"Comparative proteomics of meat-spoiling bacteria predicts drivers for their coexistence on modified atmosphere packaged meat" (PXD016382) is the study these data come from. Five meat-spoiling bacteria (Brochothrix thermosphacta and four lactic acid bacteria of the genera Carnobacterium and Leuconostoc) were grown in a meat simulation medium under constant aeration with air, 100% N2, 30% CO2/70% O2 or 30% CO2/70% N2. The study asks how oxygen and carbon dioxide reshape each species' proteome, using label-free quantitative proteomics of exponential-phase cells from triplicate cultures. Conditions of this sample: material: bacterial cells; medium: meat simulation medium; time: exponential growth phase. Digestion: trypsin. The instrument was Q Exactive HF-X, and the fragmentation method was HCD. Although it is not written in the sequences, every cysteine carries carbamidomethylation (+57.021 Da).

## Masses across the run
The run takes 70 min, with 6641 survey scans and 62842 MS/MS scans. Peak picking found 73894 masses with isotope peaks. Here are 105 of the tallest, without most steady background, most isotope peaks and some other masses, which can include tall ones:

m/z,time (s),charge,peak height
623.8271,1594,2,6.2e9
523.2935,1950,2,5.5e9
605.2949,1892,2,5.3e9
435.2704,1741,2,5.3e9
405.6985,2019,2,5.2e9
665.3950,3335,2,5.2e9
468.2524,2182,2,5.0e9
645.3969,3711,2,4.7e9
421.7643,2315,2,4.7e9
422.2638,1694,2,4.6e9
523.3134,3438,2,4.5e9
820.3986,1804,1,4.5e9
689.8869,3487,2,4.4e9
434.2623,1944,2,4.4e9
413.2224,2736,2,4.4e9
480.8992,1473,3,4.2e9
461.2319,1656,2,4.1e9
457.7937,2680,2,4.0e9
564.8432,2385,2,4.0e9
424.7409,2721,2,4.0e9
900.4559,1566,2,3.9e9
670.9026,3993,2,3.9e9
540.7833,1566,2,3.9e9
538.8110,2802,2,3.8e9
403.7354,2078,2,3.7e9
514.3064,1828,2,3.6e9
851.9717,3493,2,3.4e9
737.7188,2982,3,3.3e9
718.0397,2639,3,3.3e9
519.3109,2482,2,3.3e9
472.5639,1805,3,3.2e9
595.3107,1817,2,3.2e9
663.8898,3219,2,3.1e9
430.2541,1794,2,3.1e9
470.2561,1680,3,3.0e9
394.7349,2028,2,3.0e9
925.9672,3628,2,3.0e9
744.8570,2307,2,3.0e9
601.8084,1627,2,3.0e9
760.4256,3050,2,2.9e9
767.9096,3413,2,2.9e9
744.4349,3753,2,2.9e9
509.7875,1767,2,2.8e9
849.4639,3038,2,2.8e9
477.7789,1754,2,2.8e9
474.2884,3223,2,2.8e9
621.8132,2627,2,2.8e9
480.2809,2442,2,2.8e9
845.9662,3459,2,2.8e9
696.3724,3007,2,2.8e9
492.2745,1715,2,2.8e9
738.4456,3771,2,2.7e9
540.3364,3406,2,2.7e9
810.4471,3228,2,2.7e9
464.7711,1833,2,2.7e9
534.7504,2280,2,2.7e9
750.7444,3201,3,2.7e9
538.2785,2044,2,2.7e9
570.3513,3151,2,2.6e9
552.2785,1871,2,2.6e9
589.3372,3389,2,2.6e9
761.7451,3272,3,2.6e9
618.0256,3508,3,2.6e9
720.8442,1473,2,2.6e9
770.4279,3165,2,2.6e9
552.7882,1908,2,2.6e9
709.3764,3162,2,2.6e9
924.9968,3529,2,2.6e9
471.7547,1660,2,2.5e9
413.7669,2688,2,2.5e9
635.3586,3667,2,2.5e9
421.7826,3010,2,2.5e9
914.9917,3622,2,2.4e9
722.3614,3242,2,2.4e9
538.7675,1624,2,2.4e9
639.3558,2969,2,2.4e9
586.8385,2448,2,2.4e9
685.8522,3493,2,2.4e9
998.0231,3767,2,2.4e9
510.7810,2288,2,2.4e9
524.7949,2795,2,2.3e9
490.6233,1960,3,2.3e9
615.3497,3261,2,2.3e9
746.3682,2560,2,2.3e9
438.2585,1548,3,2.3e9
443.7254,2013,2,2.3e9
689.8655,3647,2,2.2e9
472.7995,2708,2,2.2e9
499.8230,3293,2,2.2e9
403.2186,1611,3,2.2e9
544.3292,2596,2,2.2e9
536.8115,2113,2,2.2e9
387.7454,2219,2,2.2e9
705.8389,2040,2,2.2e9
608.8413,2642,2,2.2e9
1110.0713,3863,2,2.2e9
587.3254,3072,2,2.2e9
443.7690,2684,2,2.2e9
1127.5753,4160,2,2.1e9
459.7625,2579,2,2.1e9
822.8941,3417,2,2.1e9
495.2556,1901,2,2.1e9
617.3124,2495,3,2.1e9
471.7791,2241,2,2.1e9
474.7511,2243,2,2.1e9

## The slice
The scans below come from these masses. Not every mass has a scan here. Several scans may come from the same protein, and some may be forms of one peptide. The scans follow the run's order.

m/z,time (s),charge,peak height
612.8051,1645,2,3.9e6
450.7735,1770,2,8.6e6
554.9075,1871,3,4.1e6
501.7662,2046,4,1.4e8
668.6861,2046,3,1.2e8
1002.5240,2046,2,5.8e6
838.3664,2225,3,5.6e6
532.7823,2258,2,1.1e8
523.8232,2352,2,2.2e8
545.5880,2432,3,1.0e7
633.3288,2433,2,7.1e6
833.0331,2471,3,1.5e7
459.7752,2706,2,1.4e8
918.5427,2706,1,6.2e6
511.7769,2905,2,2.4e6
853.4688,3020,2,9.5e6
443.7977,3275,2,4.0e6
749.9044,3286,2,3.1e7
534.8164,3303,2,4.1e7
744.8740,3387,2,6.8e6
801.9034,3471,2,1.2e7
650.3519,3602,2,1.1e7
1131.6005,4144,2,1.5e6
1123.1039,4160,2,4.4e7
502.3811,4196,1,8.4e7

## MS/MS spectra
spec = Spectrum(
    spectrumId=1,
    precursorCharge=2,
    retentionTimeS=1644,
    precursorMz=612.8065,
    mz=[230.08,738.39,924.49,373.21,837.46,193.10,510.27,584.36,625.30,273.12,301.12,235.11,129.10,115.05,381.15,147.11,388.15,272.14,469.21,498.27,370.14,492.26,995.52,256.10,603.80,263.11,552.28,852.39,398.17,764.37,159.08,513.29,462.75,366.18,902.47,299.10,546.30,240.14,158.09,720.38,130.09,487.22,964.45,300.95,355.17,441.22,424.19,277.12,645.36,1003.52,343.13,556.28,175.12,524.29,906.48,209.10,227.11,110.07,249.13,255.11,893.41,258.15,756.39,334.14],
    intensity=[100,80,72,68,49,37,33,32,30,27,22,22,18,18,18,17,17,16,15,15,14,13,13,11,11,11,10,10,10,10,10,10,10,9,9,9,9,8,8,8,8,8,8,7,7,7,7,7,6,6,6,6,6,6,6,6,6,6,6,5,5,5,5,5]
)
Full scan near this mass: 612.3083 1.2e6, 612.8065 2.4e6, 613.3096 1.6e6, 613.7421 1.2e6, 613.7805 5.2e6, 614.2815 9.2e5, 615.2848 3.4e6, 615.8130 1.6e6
Putative peptide: GGDASVIDHPEK
Chance of being right: 0.99
Source protein: Pyrimidine-nucleoside phosphorylase (RAK27_09365, A0AAW9JZE4)
Explained peaks: 110.07 = Imm-H; 115.05 = b2; 129.10 = y1-18; 130.09 = y1-17; 147.11 = y1; 159.08 = int. AS; 209.10 = int. PE-18; 227.11 = int. PE; 230.08 = b3; 258.15 = y2-18; 273.12 = a4; 301.12 = b4; 366.18 = int. IDH; 370.14 = b5-18; 373.21 = y3; 388.15 = b5; 462.75 = y8^2; 469.21 = b6-18; 487.22 = b6; 492.26 = y4-18; 498.27 = y9^2; 510.27 = y4; 603.80 = parent-18^2; 625.30 = y5; 720.38 = y6-18; 738.39 = y6; 837.46 = y7; 852.39 = b9; 906.48 = y8-18; 924.49 = y8; 995.52 = y9

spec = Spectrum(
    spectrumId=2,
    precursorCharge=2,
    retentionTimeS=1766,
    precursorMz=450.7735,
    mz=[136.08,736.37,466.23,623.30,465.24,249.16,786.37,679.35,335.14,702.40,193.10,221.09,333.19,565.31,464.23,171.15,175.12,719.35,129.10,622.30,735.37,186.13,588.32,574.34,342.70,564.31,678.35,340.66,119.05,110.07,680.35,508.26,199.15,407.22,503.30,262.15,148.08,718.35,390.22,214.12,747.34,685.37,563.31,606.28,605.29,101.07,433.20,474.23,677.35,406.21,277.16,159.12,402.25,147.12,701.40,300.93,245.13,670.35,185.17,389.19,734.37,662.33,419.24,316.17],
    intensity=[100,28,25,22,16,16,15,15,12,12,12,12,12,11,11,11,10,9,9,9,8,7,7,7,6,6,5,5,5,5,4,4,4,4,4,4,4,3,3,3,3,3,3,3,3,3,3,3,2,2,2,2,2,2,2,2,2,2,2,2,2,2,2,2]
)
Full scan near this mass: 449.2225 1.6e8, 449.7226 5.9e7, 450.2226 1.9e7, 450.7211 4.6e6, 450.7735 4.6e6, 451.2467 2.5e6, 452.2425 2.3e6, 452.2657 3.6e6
Putative peptide: VVQALTNR
Chance of being right: 0.90
Source protein: Tautomerase family protein (RAK27_07210, A0AAW9JP83)
Explained peaks: 101.07 = Imm-Q; 171.15 = a2; 175.12 = y1; 199.15 = b2; 342.70 = y6-18^2; 390.22 = y3; 503.30 = y4; 574.34 = y5; 685.37 = y6-17; 702.40 = y6

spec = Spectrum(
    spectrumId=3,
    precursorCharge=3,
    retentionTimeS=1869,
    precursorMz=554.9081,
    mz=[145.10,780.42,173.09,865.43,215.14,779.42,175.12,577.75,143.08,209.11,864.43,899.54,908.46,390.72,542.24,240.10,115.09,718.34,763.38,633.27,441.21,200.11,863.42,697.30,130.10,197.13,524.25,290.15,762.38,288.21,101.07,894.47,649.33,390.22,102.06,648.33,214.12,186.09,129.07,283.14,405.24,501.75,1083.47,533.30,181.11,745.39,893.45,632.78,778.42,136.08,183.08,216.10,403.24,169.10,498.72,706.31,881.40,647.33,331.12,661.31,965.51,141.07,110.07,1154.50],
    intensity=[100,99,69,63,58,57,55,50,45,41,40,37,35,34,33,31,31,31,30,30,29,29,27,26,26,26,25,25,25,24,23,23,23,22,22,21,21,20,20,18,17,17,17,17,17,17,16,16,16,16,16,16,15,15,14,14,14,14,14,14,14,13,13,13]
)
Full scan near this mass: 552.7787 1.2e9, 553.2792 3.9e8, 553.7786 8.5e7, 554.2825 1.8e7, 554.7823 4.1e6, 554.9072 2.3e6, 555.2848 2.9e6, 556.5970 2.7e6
Putative peptide: none found

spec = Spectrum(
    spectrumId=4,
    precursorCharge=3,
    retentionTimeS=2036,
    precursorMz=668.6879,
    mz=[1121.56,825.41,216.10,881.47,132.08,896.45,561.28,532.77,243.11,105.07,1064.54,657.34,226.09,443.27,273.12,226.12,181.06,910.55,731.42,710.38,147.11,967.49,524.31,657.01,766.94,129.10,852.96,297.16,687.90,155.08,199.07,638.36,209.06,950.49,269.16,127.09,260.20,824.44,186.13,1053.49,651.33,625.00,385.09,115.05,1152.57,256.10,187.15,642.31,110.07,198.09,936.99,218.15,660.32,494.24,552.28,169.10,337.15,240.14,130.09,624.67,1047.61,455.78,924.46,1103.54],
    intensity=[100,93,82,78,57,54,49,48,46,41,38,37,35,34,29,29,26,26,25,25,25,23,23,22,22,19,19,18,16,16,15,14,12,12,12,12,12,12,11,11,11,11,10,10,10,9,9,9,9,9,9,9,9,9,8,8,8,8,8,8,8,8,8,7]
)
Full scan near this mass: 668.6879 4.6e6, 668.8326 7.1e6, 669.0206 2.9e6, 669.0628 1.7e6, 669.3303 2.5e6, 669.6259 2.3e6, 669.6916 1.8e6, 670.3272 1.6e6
Putative peptide: NQGGDASVIDHPEKLPQAK
Chance of being right: 0.99
Source protein: Pyrimidine-nucleoside phosphorylase (RAK27_09365, A0AAW9JZE4)
Explained peaks: 110.07 = Imm-H; 129.10 = y1-18; 130.09 = y1-17; 147.11 = y1; 218.15 = y2; 226.09 = b2-17; 243.11 = b2; 297.16 = int. PQA; 443.27 = y4; 455.78 = y8^2; 524.31 = y9^2; 638.36 = y11^2; 687.90 = y12^2; 731.42 = y13^2; 766.94 = y14^2; 852.96 = y16^2; 881.47 = y17^2; 910.55 = y8; 936.99 = y18-17^2; 1047.61 = y9

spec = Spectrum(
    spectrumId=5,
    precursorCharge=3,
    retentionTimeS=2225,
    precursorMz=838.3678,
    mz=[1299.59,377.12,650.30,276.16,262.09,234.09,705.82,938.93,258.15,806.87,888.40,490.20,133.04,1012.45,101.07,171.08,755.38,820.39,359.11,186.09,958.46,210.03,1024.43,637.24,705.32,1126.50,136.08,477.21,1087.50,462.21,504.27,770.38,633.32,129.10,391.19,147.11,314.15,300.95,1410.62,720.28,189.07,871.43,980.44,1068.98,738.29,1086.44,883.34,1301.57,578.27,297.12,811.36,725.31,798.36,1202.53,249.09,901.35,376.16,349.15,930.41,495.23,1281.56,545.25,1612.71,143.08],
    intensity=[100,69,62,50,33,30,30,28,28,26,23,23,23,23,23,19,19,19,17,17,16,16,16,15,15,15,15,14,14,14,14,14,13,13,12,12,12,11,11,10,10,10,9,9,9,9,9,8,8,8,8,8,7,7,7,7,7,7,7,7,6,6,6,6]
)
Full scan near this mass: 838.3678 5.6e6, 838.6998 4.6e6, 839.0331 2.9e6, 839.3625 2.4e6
Putative peptide: CTDLM[+15.9949]TYGQQPDESTHELDEK
Chance of being right: 0.99
Source protein: Glyoxalase/bleomycin resistance/extradiol dioxygenase family protein (RAK27_09165, A0AAW9K217)
Explained peaks: 101.07 = Imm-Q; 129.10 = y1-18; 133.04 = a1; 136.08 = Imm-Y; 147.11 = y1; 186.09 = int. GQ; 234.09 = a2; 249.09 = int. M[+15.9949]T; 258.15 = y2-18; 262.09 = b2; 276.16 = y2; 314.15 = int. GQQ; 349.15 = int. YGQ; 359.11 = b3-18; 376.16 = int. DLM[+15.9949]; 377.12 = b3; 391.19 = y3; 462.21 = a4; 477.21 = int. TDLM[+15.9949]; 490.20 = b4; 504.27 = y4; 633.32 = y5; 637.24 = b5; 650.30 = y11^2; 705.32 = y12-18^2; 705.82 = y12-17^2; 720.28 = b6-18; 738.29 = b6; 770.38 = y6; 798.36 = y14-17^2; 806.87 = y14^2; 871.43 = y7; 883.34 = b7-18; 888.40 = y15^2; 901.35 = b7; 930.41 = y16-17^2; 938.93 = y16^2; 958.46 = y8; 980.44 = y17-64^2; 1012.45 = y17^2; 1068.98 = y18^2; 1086.44 = b9; 1087.50 = y9; 1126.50 = y19^2; 1202.53 = y10; 1299.59 = y11; 1410.62 = y12-17

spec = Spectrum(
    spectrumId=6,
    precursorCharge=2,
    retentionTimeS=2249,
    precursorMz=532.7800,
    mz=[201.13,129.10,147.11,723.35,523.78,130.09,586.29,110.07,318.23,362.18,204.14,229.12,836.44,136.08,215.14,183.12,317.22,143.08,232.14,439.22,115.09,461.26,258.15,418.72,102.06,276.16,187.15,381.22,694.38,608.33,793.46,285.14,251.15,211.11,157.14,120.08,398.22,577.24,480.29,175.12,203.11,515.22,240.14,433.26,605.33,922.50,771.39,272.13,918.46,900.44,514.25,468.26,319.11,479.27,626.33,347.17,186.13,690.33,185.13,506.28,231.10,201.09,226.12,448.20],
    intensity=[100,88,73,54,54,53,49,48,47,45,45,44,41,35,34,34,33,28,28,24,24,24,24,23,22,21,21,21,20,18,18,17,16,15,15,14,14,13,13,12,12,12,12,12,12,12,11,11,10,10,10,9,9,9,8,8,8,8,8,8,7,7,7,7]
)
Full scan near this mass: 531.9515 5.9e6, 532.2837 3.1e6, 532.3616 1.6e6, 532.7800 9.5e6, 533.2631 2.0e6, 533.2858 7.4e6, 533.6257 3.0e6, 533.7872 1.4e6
Putative peptide: EVIHFYEK
Chance of being right: 0.99
Source protein: Glyoxalase/bleomycin resistance/extradiol dioxygenase family protein (RAK27_09165, A0AAW9K217)
Explained peaks: 102.06 = a1; 110.07 = Imm-H; 120.08 = Imm-F; 129.10 = y1-18; 130.09 = y1-17; 136.08 = Imm-Y; 147.11 = y1; 201.13 = a2; 211.11 = b2-18; 229.12 = b2; 240.14 = b4^2; 251.15 = int. IH; 258.15 = y2-18; 276.16 = y2; 285.14 = y4-17^2; 362.18 = y5^2; 398.22 = int. IHF; 418.72 = y6^2; 439.22 = y3; 448.20 = int. HFY; 461.26 = b4-18; 468.26 = y7^2; 479.27 = b4; 523.78 = parent-18^2; 577.24 = int. HFYE; 586.29 = y4; 608.33 = b5-18; 626.33 = b5; 723.35 = y5; 771.39 = b6-18; 836.44 = y6; 900.44 = b7-18; 918.46 = b7
Likely interfering peptide: AAEVDVVYAK [z=2] - 143.08 = b2; 272.13 = b3; 381.22 = y3; 480.29 = y4; 694.38 = y6; 793.46 = y7; 922.50 = y8

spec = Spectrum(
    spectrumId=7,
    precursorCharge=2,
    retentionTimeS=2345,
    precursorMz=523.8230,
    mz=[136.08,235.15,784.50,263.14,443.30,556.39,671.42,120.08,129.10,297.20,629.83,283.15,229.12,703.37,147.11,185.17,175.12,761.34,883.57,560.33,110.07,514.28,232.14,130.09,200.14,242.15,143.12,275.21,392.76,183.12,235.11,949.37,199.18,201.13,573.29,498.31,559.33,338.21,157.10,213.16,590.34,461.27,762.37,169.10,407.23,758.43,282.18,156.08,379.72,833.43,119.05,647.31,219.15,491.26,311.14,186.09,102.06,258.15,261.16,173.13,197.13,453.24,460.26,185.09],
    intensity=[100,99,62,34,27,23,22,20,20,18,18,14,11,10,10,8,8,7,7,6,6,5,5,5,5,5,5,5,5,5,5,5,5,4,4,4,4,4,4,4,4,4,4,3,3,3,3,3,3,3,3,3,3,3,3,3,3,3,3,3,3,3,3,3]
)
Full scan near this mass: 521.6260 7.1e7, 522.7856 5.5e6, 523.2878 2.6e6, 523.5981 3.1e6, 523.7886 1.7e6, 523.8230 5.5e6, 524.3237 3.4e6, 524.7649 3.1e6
Putative peptide: YVIDLPAKK
Chance of being right: 0.99
Source protein: Pyrimidine-nucleoside phosphorylase (RAK27_09365, A0AAW9JZE4)
Explained peaks: 129.10 = y1-18; 130.09 = y1-17; 136.08 = Imm-Y; 147.11 = y1; 169.10 = int. PA; 185.17 = int. VI-28; 200.14 = int. AK; 201.13 = int. ID-28; 213.16 = int. VI; 229.12 = int. ID; 235.15 = a2; 263.14 = b2; 275.21 = y2; 282.18 = int. LPA; 297.20 = int. PAK; 392.76 = y7^2; 443.30 = y4; 491.26 = b4; 556.39 = y5; 671.42 = y6; 784.50 = y7; 883.57 = y8

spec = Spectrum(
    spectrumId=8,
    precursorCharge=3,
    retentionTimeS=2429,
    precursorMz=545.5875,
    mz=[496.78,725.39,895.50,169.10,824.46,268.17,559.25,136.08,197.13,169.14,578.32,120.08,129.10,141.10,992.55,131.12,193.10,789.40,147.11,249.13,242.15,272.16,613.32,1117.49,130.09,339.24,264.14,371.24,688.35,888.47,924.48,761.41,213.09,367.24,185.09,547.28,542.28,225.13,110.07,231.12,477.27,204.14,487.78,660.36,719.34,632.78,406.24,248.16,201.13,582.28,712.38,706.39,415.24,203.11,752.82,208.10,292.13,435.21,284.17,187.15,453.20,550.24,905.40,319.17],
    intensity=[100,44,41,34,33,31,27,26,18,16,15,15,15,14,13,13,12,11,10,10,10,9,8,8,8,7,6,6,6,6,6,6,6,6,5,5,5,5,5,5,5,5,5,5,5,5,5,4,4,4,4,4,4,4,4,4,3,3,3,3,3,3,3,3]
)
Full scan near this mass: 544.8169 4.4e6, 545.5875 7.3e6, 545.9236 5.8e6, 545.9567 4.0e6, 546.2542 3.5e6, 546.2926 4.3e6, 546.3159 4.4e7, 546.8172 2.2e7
Putative peptide: LQEFPDADHFCQK
Chance of being right: 0.99
Source protein: TetR/AcrR family transcriptional regulator (RAK27_06385, A0AAW9JNT0)
Explained peaks: 110.07 = Imm-H; 120.08 = Imm-F; 129.10 = y1-18; 130.09 = y1-17; 147.11 = y1; 225.13 = b2-17; 242.15 = b2; 435.21 = y3; 453.20 = y7^2; 550.24 = y9-18^2; 559.25 = y9^2; 582.28 = y4; 632.78 = y10^2; 719.34 = y5; 752.82 = y12-17^2; 905.40 = y7; 1117.49 = y9
Likely interfering peptide: VPAVFTASATK [z=2] - 197.13 = b2; 248.16 = y2; 268.17 = b3; 367.24 = b4; 406.24 = y4; 477.27 = y5; 578.32 = y6; 725.39 = y7; 824.46 = y8; 895.50 = y9; 992.55 = y10

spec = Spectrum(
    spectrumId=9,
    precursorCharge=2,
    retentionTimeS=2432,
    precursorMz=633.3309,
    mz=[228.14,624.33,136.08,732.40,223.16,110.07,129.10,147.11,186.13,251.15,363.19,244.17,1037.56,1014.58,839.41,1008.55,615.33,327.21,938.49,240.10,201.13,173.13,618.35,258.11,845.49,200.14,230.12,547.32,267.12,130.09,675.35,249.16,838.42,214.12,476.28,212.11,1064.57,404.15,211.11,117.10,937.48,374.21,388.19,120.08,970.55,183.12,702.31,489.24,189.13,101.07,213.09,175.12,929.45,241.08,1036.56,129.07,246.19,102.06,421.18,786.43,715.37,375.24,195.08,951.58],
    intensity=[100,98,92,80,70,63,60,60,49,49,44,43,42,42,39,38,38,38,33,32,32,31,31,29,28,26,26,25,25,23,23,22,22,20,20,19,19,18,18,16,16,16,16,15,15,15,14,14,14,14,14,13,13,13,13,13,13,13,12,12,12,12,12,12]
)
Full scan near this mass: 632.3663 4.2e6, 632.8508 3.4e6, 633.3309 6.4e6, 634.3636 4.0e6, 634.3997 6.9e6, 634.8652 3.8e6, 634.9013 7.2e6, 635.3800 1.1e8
Putative peptide: QEYINAALSEK
Chance of being right: 0.99
Source protein: TetR/AcrR family transcriptional regulator (RAK27_06385, A0AAW9JNT0)
Explained peaks: 101.07 = a1; 102.06 = Imm-E; 129.10 = y1-18; 130.09 = y1-17; 136.08 = Imm-Y; 147.11 = y1; 230.12 = a2; 240.10 = b2-18; 241.08 = b2-17; 258.11 = b2; 363.19 = y3; 404.15 = b3-17; 421.18 = b3; 476.28 = y4; 547.32 = y5; 618.35 = y6; 624.33 = parent-18^2; 702.31 = b6-17; 715.37 = y7-17; 732.40 = y7; 845.49 = y8; 1008.55 = y9

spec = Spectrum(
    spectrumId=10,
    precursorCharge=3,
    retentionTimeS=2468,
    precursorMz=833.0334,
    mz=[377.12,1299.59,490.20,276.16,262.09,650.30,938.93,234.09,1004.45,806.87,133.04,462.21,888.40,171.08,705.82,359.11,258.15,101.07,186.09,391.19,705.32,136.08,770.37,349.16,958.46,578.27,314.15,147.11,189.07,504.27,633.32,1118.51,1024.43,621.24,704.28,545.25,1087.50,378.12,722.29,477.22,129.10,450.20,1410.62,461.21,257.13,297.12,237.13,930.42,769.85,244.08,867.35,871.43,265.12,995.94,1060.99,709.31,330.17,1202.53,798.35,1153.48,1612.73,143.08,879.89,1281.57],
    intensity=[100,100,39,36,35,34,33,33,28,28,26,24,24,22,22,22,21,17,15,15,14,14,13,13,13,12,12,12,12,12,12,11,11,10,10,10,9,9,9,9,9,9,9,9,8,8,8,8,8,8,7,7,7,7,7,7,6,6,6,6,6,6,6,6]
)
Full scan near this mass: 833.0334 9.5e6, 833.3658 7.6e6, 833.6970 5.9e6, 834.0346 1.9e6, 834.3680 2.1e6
Against scan 5, this peptide measures about 16.00 Da lighter. The peaks in common include that scan's y8, y9, y10, y11, y11^2, y14^2, y15^2 and y16^2. Shifted by that mass, divided by the ion's charge: that scan's b5 to 621.24, b6 to 722.29, y17^2 to 1004.45, y18^2 to 1060.99, y19^2 to 1118.51.
Putative peptide: CTDLMTYGQQPDESTHELDEK
Chance of being right: 0.99
Source protein: Glyoxalase/bleomycin resistance/extradiol dioxygenase family protein (RAK27_09165, A0AAW9K217)
Explained peaks: 101.07 = Imm-Q; 129.10 = y1-18; 133.04 = a1; 136.08 = Imm-Y; 147.11 = y1; 186.09 = int. GQ; 234.09 = a2; 237.13 = int. TY-28; 244.08 = b2-18; 257.13 = int. QQ; 258.15 = y2-18; 262.09 = b2; 265.12 = int. TY; 276.16 = y2; 314.15 = int. GQQ; 330.17 = int. TDL; 349.16 = int. YGQ; 359.11 = b3-18; 377.12 = b3; 391.19 = y3; 450.20 = int. TYGQ; 461.21 = int. TDLM; 462.21 = a4; 477.22 = int. YGQQ; 490.20 = b4; 504.27 = y4; 621.24 = b5; 633.32 = y5; 650.30 = y11^2; 704.28 = b6-18; 705.32 = y12-18^2; 705.82 = y12-17^2; 722.29 = b6; 769.85 = y13-17^2; 798.35 = y14-17^2; 806.87 = y14^2; 867.35 = b7-18; 871.43 = y7; 879.89 = y15-17^2; 888.40 = y15^2; 930.42 = y16-17^2; 938.93 = y16^2; 958.46 = y8; 995.94 = y17-17^2; 1004.45 = y17^2; 1060.99 = y18^2; 1087.50 = y9; 1118.51 = y19^2; 1202.53 = y10; 1281.57 = y11-18; 1299.59 = y11; 1410.62 = y12-17; 1612.73 = y14

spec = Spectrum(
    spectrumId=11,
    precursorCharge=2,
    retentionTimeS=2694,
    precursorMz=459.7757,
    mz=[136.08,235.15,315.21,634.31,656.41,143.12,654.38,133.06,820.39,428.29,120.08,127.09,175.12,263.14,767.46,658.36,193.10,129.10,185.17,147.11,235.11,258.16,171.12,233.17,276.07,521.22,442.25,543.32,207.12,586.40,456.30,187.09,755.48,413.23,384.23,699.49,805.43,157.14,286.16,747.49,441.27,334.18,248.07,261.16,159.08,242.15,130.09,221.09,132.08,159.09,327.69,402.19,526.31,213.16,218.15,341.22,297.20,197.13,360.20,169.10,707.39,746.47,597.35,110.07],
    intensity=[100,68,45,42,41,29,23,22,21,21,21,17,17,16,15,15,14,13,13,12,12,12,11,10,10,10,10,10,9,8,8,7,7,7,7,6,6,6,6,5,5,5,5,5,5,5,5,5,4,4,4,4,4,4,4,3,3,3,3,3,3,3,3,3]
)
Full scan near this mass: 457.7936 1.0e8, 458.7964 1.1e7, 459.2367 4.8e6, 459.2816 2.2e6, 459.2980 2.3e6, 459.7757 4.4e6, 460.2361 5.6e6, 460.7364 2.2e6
Relative to scan 7, this peptide measures about 128.09 Da lighter. Recurring here: scan 7's b2 and y1. Moved by the same mass: that scan's y4 to 315.21 (y3 here), y5 to 428.29 (y4 here), y6 to 543.32 (y5 here), y7 to 656.41 (y6 here), y8 to 755.48 (y7 here).
Putative peptide: YVIDLPAK
Chance of being right: 0.99
Source protein: Pyrimidine-nucleoside phosphorylase (RAK27_09365, A0AAW9JZE4)
Explained peaks: 129.10 = y1-18; 130.09 = y1-17; 136.08 = Imm-Y; 147.11 = y1; 218.15 = y2; 235.15 = a2; 263.14 = b2; 297.20 = y3-18; 315.21 = y3; 428.29 = y4; 543.32 = y5; 656.41 = y6; 755.48 = y7

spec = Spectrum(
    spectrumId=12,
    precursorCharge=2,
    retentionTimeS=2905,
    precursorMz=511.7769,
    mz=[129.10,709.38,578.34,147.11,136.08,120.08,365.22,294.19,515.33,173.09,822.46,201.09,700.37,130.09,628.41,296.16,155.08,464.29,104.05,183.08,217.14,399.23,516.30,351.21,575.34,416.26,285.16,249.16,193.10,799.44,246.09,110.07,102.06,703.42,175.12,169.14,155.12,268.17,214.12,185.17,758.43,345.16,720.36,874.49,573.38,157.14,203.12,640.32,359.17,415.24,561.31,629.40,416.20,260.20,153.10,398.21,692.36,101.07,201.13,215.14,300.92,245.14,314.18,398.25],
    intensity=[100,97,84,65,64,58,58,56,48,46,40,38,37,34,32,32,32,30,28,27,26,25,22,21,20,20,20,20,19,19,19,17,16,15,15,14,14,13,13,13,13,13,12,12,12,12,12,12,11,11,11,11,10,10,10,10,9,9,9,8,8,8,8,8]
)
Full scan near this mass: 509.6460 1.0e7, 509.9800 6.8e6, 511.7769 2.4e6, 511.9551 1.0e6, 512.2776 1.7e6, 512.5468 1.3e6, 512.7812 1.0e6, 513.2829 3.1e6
Putative peptide: EALMNVAFK
Chance of being right: 0.99
Source protein: TetR/AcrR family transcriptional regulator (RAK27_06385, A0AAW9JNT0)
Explained peaks: 102.06 = a1; 104.05 = Imm-M; 120.08 = Imm-F; 129.10 = y1-18; 130.09 = y1-17; 147.11 = y1; 173.09 = a2; 183.08 = b2-18; 201.09 = b2; 214.12 = int. NV; 217.14 = int. LM-28; 245.14 = int. LM; 246.09 = int. MN; 285.16 = int. NVA; 294.19 = y2; 296.16 = b3-18; 314.18 = b3; 345.16 = int. MNV; 365.22 = y3; 416.20 = int. MNVA; 464.29 = y4; 561.31 = y5-17; 578.34 = y5; 640.32 = b6-18; 692.36 = y6-17; 709.38 = y6; 822.46 = y7

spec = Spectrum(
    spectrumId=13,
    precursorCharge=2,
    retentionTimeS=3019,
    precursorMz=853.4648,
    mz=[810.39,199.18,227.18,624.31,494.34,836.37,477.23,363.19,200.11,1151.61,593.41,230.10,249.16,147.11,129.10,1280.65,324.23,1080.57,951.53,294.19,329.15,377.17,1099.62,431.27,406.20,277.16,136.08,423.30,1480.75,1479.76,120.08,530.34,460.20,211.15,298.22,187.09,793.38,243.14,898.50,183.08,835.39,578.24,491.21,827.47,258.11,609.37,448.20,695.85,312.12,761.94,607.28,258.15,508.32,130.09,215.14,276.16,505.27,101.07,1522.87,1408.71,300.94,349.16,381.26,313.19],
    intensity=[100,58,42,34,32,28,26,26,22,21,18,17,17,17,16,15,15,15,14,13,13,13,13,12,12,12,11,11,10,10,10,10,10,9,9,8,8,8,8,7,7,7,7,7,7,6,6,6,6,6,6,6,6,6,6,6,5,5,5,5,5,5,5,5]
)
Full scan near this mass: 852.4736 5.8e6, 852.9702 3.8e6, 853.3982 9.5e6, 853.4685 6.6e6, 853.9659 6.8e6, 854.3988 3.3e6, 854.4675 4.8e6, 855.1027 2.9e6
Putative peptide: LIAQEAEVNETTIFK
Chance of being right: 0.99
Source protein: TetR/AcrR family transcriptional regulator (RAK27_06385, A0AAW9JNT0)
Explained peaks: 101.07 = Imm-Q; 120.08 = Imm-F; 129.10 = y1-18; 130.09 = y1-17; 147.11 = y1; 199.18 = a2; 227.18 = b2; 277.16 = y2-17; 294.19 = y2; 298.22 = b3; 313.19 = int. IAQ; 329.15 = int. AQE; 508.32 = y4; 609.37 = y5; 695.85 = y12-18^2; 951.53 = y8; 1080.57 = y9; 1151.61 = y10; 1280.65 = y11; 1408.71 = y12; 1479.76 = y13; 1480.75 = y13 13C

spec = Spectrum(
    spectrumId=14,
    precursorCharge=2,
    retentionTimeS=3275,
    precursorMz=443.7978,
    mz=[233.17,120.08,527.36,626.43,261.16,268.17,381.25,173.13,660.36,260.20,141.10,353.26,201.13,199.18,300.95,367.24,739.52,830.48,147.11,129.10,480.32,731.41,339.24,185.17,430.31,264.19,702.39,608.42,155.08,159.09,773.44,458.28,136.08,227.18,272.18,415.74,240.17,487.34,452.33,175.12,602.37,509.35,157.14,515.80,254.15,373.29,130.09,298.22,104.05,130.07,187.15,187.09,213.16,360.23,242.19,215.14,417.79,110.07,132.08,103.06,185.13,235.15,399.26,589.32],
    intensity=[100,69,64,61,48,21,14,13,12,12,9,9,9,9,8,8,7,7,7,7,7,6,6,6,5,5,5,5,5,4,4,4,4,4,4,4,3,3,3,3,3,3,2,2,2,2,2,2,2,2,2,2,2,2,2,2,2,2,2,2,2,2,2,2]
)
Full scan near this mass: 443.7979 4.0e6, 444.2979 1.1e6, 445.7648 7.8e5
Putative peptide: FIVPGIIK
Chance of being right: 0.99
Source protein: DUF975 family protein (RAK27_06540, A0AAW9K4Y8)
Explained peaks: 120.08 = Imm-F; 129.10 = y1-18; 130.09 = y1-17; 147.11 = y1; 155.08 = int. PG; 185.17 = int. IV-28; 199.18 = int. II-28; 213.16 = int. IV; 227.18 = int. II; 233.17 = a2; 242.19 = y2-18; 254.15 = int. VPG; 260.20 = y2; 261.16 = b2; 264.19 = y5^2; 268.17 = int. PGI; 360.23 = b3; 367.24 = int. IVPG; 373.29 = y3; 381.25 = int. PGII; 430.31 = y4; 527.36 = y5; 626.43 = y6; 739.52 = y7

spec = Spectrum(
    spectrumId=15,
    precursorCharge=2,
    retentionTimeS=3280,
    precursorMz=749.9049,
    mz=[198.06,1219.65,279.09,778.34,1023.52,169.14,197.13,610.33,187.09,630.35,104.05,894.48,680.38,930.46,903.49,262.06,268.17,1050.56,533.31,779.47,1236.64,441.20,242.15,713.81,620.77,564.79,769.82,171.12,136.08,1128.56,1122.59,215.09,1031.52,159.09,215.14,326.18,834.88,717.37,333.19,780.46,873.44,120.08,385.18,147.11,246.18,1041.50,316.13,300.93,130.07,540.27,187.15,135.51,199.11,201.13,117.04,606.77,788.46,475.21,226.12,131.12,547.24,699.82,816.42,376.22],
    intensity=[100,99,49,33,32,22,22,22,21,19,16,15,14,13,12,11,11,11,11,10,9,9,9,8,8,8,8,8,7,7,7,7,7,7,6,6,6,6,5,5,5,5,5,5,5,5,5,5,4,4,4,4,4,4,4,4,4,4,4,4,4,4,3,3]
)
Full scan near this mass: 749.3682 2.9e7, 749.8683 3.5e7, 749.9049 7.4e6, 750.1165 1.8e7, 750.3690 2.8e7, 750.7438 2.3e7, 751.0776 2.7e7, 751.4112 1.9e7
Putative peptide: LTAYFN[+0.9840]GLLEGATK
Chance of being right: 0.80
Source protein: Glyoxalase/bleomycin resistance/extradiol dioxygenase family protein (RAK27_09165, A0AAW9K217), if the peptide is right
Explained peaks: 120.08 = Imm-F; 136.08 = Imm-Y; 147.11 = y1; 187.15 = a2; 197.13 = b2-18; 215.14 = b2; 268.17 = b3-18; 376.22 = y4; 788.46 = y8; 903.49 = y9; 1050.56 = y10

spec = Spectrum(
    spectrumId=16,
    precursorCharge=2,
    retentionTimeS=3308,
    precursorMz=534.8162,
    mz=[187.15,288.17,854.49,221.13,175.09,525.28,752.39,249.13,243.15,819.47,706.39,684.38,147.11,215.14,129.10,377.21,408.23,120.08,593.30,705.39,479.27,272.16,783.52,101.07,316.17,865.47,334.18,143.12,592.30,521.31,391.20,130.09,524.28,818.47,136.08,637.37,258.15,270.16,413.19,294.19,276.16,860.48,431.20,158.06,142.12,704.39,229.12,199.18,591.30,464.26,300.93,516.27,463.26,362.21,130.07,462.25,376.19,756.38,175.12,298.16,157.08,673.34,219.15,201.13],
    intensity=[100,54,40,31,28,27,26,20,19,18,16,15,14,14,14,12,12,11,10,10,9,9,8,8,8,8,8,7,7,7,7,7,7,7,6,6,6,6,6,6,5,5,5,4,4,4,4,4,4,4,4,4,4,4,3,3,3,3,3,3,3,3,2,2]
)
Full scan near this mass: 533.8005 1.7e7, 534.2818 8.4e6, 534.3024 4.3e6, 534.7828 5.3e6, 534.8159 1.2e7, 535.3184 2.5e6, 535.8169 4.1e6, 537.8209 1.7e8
Putative peptide: TIGIYLNFK
Chance of being right: 0.99
Source protein: Glyoxalase/bleomycin resistance/extradiol dioxygenase family protein (RAK27_09165, A0AAW9K217)
Explained peaks: 120.08 = Imm-F; 129.10 = y1-18; 130.09 = y1-17; 136.08 = Imm-Y; 147.11 = y1; 187.15 = a2; 215.14 = b2; 272.16 = b3; 294.19 = y2; 334.18 = y5-17^2; 391.20 = y3-17; 408.23 = y3; 521.31 = y4; 684.38 = y5; 854.49 = y7
Likely interfering peptide: TFIIEVMGR [z=2] - 249.13 = b2; 362.21 = b3; 462.25 = y4; 591.30 = y5; 704.39 = y6

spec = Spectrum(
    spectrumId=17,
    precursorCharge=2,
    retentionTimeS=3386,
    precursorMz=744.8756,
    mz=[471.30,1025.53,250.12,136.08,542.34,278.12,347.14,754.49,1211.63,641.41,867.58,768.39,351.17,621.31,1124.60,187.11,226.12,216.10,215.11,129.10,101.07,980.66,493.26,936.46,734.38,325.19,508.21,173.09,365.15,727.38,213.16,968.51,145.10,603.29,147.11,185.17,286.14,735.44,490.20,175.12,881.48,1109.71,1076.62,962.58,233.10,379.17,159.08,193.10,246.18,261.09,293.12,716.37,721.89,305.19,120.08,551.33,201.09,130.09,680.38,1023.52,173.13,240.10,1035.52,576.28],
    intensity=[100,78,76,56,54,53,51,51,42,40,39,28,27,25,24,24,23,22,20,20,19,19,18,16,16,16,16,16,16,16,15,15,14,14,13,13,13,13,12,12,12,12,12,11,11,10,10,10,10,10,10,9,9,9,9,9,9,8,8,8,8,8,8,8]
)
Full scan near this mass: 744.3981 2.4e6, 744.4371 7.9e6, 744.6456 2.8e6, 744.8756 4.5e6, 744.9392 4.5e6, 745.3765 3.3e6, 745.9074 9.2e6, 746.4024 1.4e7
Putative peptide: NYSVGSLFQGFNR
Chance of being right: 0.99
Source protein: DUF975 family protein (RAK27_06540, A0AAW9K4Y8)
Explained peaks: 101.07 = Imm-Q; 120.08 = Imm-F; 136.08 = Imm-Y; 175.12 = y1; 250.12 = a2; 261.09 = b2-17; 278.12 = b2; 347.14 = b3-18; 365.15 = b3; 493.26 = y4; 768.39 = y6; 881.48 = y7; 968.51 = y8; 1025.53 = y9; 1124.60 = y10; 1211.63 = y11
Likely interfering peptide: TGGYELLLVAPQVK [z=2] - 147.11 = y1; 159.08 = b2; 216.10 = b3; 246.18 = y2; 379.17 = b4; 471.30 = y4; 508.21 = b5; 542.34 = y5; 641.41 = y6; 754.49 = y7; 867.58 = y8; 980.66 = y9; 1109.71 = y10

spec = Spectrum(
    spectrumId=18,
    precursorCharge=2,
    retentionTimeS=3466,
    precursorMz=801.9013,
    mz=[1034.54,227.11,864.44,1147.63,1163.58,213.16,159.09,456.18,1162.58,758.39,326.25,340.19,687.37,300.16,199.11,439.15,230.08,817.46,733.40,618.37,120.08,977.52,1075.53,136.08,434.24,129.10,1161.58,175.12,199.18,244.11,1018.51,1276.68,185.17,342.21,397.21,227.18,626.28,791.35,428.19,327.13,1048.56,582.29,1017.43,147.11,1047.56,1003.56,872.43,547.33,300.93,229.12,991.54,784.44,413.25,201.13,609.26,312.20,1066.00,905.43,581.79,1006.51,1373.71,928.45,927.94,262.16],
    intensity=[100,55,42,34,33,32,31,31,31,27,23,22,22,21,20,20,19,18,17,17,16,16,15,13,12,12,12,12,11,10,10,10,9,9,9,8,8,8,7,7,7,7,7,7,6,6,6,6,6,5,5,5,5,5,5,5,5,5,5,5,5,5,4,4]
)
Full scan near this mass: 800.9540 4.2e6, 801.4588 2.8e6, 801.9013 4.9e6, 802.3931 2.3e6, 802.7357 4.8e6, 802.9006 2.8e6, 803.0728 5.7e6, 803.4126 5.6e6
Putative peptide: DNPEIGIMDAITASR
Chance of being right: 0.99
Source protein: DUF975 family protein (RAK27_06540, A0AAW9K4Y8)
Explained peaks: 175.12 = y1; 230.08 = b2; 262.16 = y2; 300.16 = int. EIG; 327.13 = b3; 340.19 = int. PEI; 397.21 = int. PEIG; 413.25 = int. EIGI; 434.24 = y4; 439.15 = b4-17; 456.18 = b4; 547.33 = y5; 609.26 = b6-17; 618.37 = y6; 626.28 = b6; 687.37 = y13^2; 733.40 = y7; 864.44 = y8; 977.52 = y9; 1034.54 = y10; 1147.63 = y11; 1276.68 = y12; 1373.71 = y13

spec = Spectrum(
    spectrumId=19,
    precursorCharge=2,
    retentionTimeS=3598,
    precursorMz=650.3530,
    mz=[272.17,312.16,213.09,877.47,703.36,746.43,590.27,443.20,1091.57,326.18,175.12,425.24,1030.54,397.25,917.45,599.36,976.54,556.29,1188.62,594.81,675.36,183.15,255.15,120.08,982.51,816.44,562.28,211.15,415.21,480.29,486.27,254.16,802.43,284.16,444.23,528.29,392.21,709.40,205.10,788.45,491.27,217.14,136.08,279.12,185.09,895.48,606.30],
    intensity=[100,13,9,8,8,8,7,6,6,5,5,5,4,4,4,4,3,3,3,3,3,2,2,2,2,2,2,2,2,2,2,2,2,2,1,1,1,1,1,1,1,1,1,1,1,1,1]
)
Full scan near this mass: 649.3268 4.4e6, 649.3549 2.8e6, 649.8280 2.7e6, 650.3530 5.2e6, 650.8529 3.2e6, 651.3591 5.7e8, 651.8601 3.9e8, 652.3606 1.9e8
Putative peptide: FGISWSFNLTK
Chance of being right: 0.90
Source protein: Glyoxalase/bleomycin resistance/extradiol dioxygenase family protein (RAK27_09165, A0AAW9K217)
Explained peaks: 120.08 = Imm-F; 205.10 = b2; 709.40 = y6; 877.47 = y7-18; 895.48 = y7; 982.51 = y8

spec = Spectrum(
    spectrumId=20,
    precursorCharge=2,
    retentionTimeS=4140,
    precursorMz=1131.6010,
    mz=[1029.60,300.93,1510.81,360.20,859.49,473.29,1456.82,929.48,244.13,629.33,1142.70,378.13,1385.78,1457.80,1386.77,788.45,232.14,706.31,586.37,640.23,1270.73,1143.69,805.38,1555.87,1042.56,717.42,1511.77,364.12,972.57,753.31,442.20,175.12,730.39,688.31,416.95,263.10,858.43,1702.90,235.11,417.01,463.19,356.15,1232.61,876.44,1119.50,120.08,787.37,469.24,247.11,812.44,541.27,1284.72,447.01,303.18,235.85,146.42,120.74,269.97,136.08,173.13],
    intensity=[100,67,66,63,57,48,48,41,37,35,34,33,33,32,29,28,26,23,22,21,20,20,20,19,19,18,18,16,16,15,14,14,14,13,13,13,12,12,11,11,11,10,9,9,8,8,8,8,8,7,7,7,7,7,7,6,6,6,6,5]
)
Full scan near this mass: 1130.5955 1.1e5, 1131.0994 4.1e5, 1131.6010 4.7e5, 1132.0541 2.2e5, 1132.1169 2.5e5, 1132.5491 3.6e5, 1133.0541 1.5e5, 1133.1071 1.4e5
Putative peptide: SGVVSEM[+15.9949]VADQLGIAAMILGAGR as its M+1 isotope
Chance of being right: 0.99
Source protein: Pyrimidine-nucleoside phosphorylase (RAK27_09365, A0AAW9JZE4)
Explained peaks: 175.12 = y1; 232.14 = y2; 244.13 = b3; 247.11 = int. M[+15.9949]V; 303.18 = y3; 360.20 = y4; 364.12 = int. SEM[+15.9949]; 463.19 = int. VSEM[+15.9949]; 473.29 = y5; 541.27 = b6-18; 586.37 = y6; 688.31 = b7-18; 706.31 = b7; 717.42 = y7; 787.37 = b8-18; 788.45 = y8; 805.38 = b8; 859.49 = y9; 876.44 = b9; 972.57 = y10; 1029.60 = y11; 1119.50 = b11; 1142.70 = y12; 1232.61 = b12; 1270.73 = y13; 1385.78 = y14; 1456.82 = y15; 1555.87 = y16; 1702.90 = y17

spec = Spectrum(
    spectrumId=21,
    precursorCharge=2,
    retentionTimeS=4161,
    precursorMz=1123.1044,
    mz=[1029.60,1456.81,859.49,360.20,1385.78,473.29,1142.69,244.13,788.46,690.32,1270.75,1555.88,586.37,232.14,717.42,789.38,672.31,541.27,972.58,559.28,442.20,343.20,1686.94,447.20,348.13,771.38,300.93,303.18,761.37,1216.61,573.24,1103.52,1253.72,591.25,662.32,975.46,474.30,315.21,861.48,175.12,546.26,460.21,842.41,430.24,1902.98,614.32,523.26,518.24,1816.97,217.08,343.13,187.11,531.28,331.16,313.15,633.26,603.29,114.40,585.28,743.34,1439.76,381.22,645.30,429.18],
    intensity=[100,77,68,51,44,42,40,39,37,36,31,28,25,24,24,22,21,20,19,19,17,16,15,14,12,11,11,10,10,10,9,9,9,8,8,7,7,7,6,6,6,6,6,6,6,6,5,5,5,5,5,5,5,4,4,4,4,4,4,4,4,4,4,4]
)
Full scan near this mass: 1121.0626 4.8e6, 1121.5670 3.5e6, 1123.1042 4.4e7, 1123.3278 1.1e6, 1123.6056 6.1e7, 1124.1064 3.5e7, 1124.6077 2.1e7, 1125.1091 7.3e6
Putative peptide: SGVVSEMVADQLGIAAMILGAGR
Chance of being right: 0.99
Source protein: Pyrimidine-nucleoside phosphorylase (RAK27_09365, A0AAW9JZE4)
Explained peaks: 175.12 = y1; 187.11 = int. VS; 217.08 = int. SE; 232.14 = y2; 244.13 = b3; 303.18 = y3; 315.21 = a4; 343.20 = b4; 348.13 = int. SEM; 360.20 = y4; 447.20 = int. VSEM; 473.29 = y5; 531.28 = a6; 541.27 = b6-18; 559.28 = b6; 586.37 = y6; 662.32 = a7; 672.31 = b7-18; 690.32 = b7; 717.42 = y7; 771.38 = b8-18; 788.46 = y8; 842.41 = b9-18; 859.49 = y9; 972.58 = y10; 975.46 = b10; 1029.60 = y11; 1103.52 = b11; 1142.69 = y12; 1216.61 = b12; 1253.72 = y13-17; 1270.75 = y13; 1385.78 = y14; 1456.81 = y15; 1555.88 = y16; 1686.94 = y17

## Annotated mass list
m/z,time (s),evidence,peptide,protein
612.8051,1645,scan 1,GGDASVIDHPEK,Pyrimidine-nucleoside phosphorylase (A0AAW9JZE4)
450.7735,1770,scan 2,VVQALTNR,Tautomerase family protein (A0AAW9JP83)
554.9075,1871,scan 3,unlabelled,-
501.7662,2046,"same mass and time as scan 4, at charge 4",NQGGDASVIDHPEKLPQAK,Pyrimidine-nucleoside phosphorylase (A0AAW9JZE4)
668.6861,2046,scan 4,NQGGDASVIDHPEKLPQAK,Pyrimidine-nucleoside phosphorylase (A0AAW9JZE4)
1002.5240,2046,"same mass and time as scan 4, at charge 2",NQGGDASVIDHPEKLPQAK,Pyrimidine-nucleoside phosphorylase (A0AAW9JZE4)
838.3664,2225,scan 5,CTDLM[+15.9949]TYGQQPDESTHELDEK,Glyoxalase/bleomycin resistance/extradiol dioxygenase family protein (A0AAW9K217)
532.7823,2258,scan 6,EVIHFYEK,Glyoxalase/bleomycin resistance/extradiol dioxygenase family protein (A0AAW9K217)
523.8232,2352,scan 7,YVIDLPAKK,Pyrimidine-nucleoside phosphorylase (A0AAW9JZE4)
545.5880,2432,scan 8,LQEFPDADHFCQK,TetR/AcrR family transcriptional regulator (A0AAW9JNT0)
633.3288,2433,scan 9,QEYINAALSEK,TetR/AcrR family transcriptional regulator (A0AAW9JNT0)
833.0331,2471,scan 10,CTDLMTYGQQPDESTHELDEK,Glyoxalase/bleomycin resistance/extradiol dioxygenase family protein (A0AAW9K217)
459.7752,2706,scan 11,YVIDLPAK,Pyrimidine-nucleoside phosphorylase (A0AAW9JZE4)
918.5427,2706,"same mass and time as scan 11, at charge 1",YVIDLPAK,Pyrimidine-nucleoside phosphorylase (A0AAW9JZE4)
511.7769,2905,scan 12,EALMNVAFK,TetR/AcrR family transcriptional regulator (A0AAW9JNT0)
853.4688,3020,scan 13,LIAQEAEVNETTIFK,TetR/AcrR family transcriptional regulator (A0AAW9JNT0)
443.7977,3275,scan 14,FIVPGIIK,DUF975 family protein (A0AAW9K4Y8)
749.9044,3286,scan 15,LTAYFN[+0.9840]GLLEGATK (uncertain),"Glyoxalase/bleomycin resistance/extradiol dioxygenase family protein (A0AAW9K217), if the peptide is right"
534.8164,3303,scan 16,TIGIYLNFK,Glyoxalase/bleomycin resistance/extradiol dioxygenase family protein (A0AAW9K217)
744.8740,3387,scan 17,NYSVGSLFQGFNR,DUF975 family protein (A0AAW9K4Y8)
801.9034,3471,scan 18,DNPEIGIMDAITASR,DUF975 family protein (A0AAW9K4Y8)
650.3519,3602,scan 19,FGISWSFNLTK,Glyoxalase/bleomycin resistance/extradiol dioxygenase family protein (A0AAW9K217)
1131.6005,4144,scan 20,SGVVSEM[+15.9949]VADQLGIAAMILGAGR as its M+1 isotope,Pyrimidine-nucleoside phosphorylase (A0AAW9JZE4)
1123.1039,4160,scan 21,SGVVSEMVADQLGIAAMILGAGR,Pyrimidine-nucleoside phosphorylase (A0AAW9JZE4)
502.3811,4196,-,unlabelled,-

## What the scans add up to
- Scans 1, 4, 7, 11, 20 and 21: 5 peptides of Pyrimidine-nucleoside phosphorylase (RAK27_09365, A0AAW9JZE4). These scans cover residues 315-365 of its 433 residues.
- Scans 5, 6, 10, 16 and 19: 4 peptides of Glyoxalase/bleomycin resistance/extradiol dioxygenase family protein (RAK27_09165, A0AAW9K217). These scans cover residues 2-10, 15-22, 28-48 and 129-139 of its 139 residues. Scan 15 may belong here too.
- Scans 8, 9, 12 and 13: 4 peptides of TetR/AcrR family transcriptional regulator (RAK27_06385, A0AAW9JNT0). These scans cover residues 39-53, 59-67 and 130-153 of its 203 residues.
- Scans 14, 17 and 18: 3 peptides of DUF975 family protein (RAK27_06540, A0AAW9K4Y8). These scans cover residues 108-120, 143-150 and 163-177 of its 274 residues.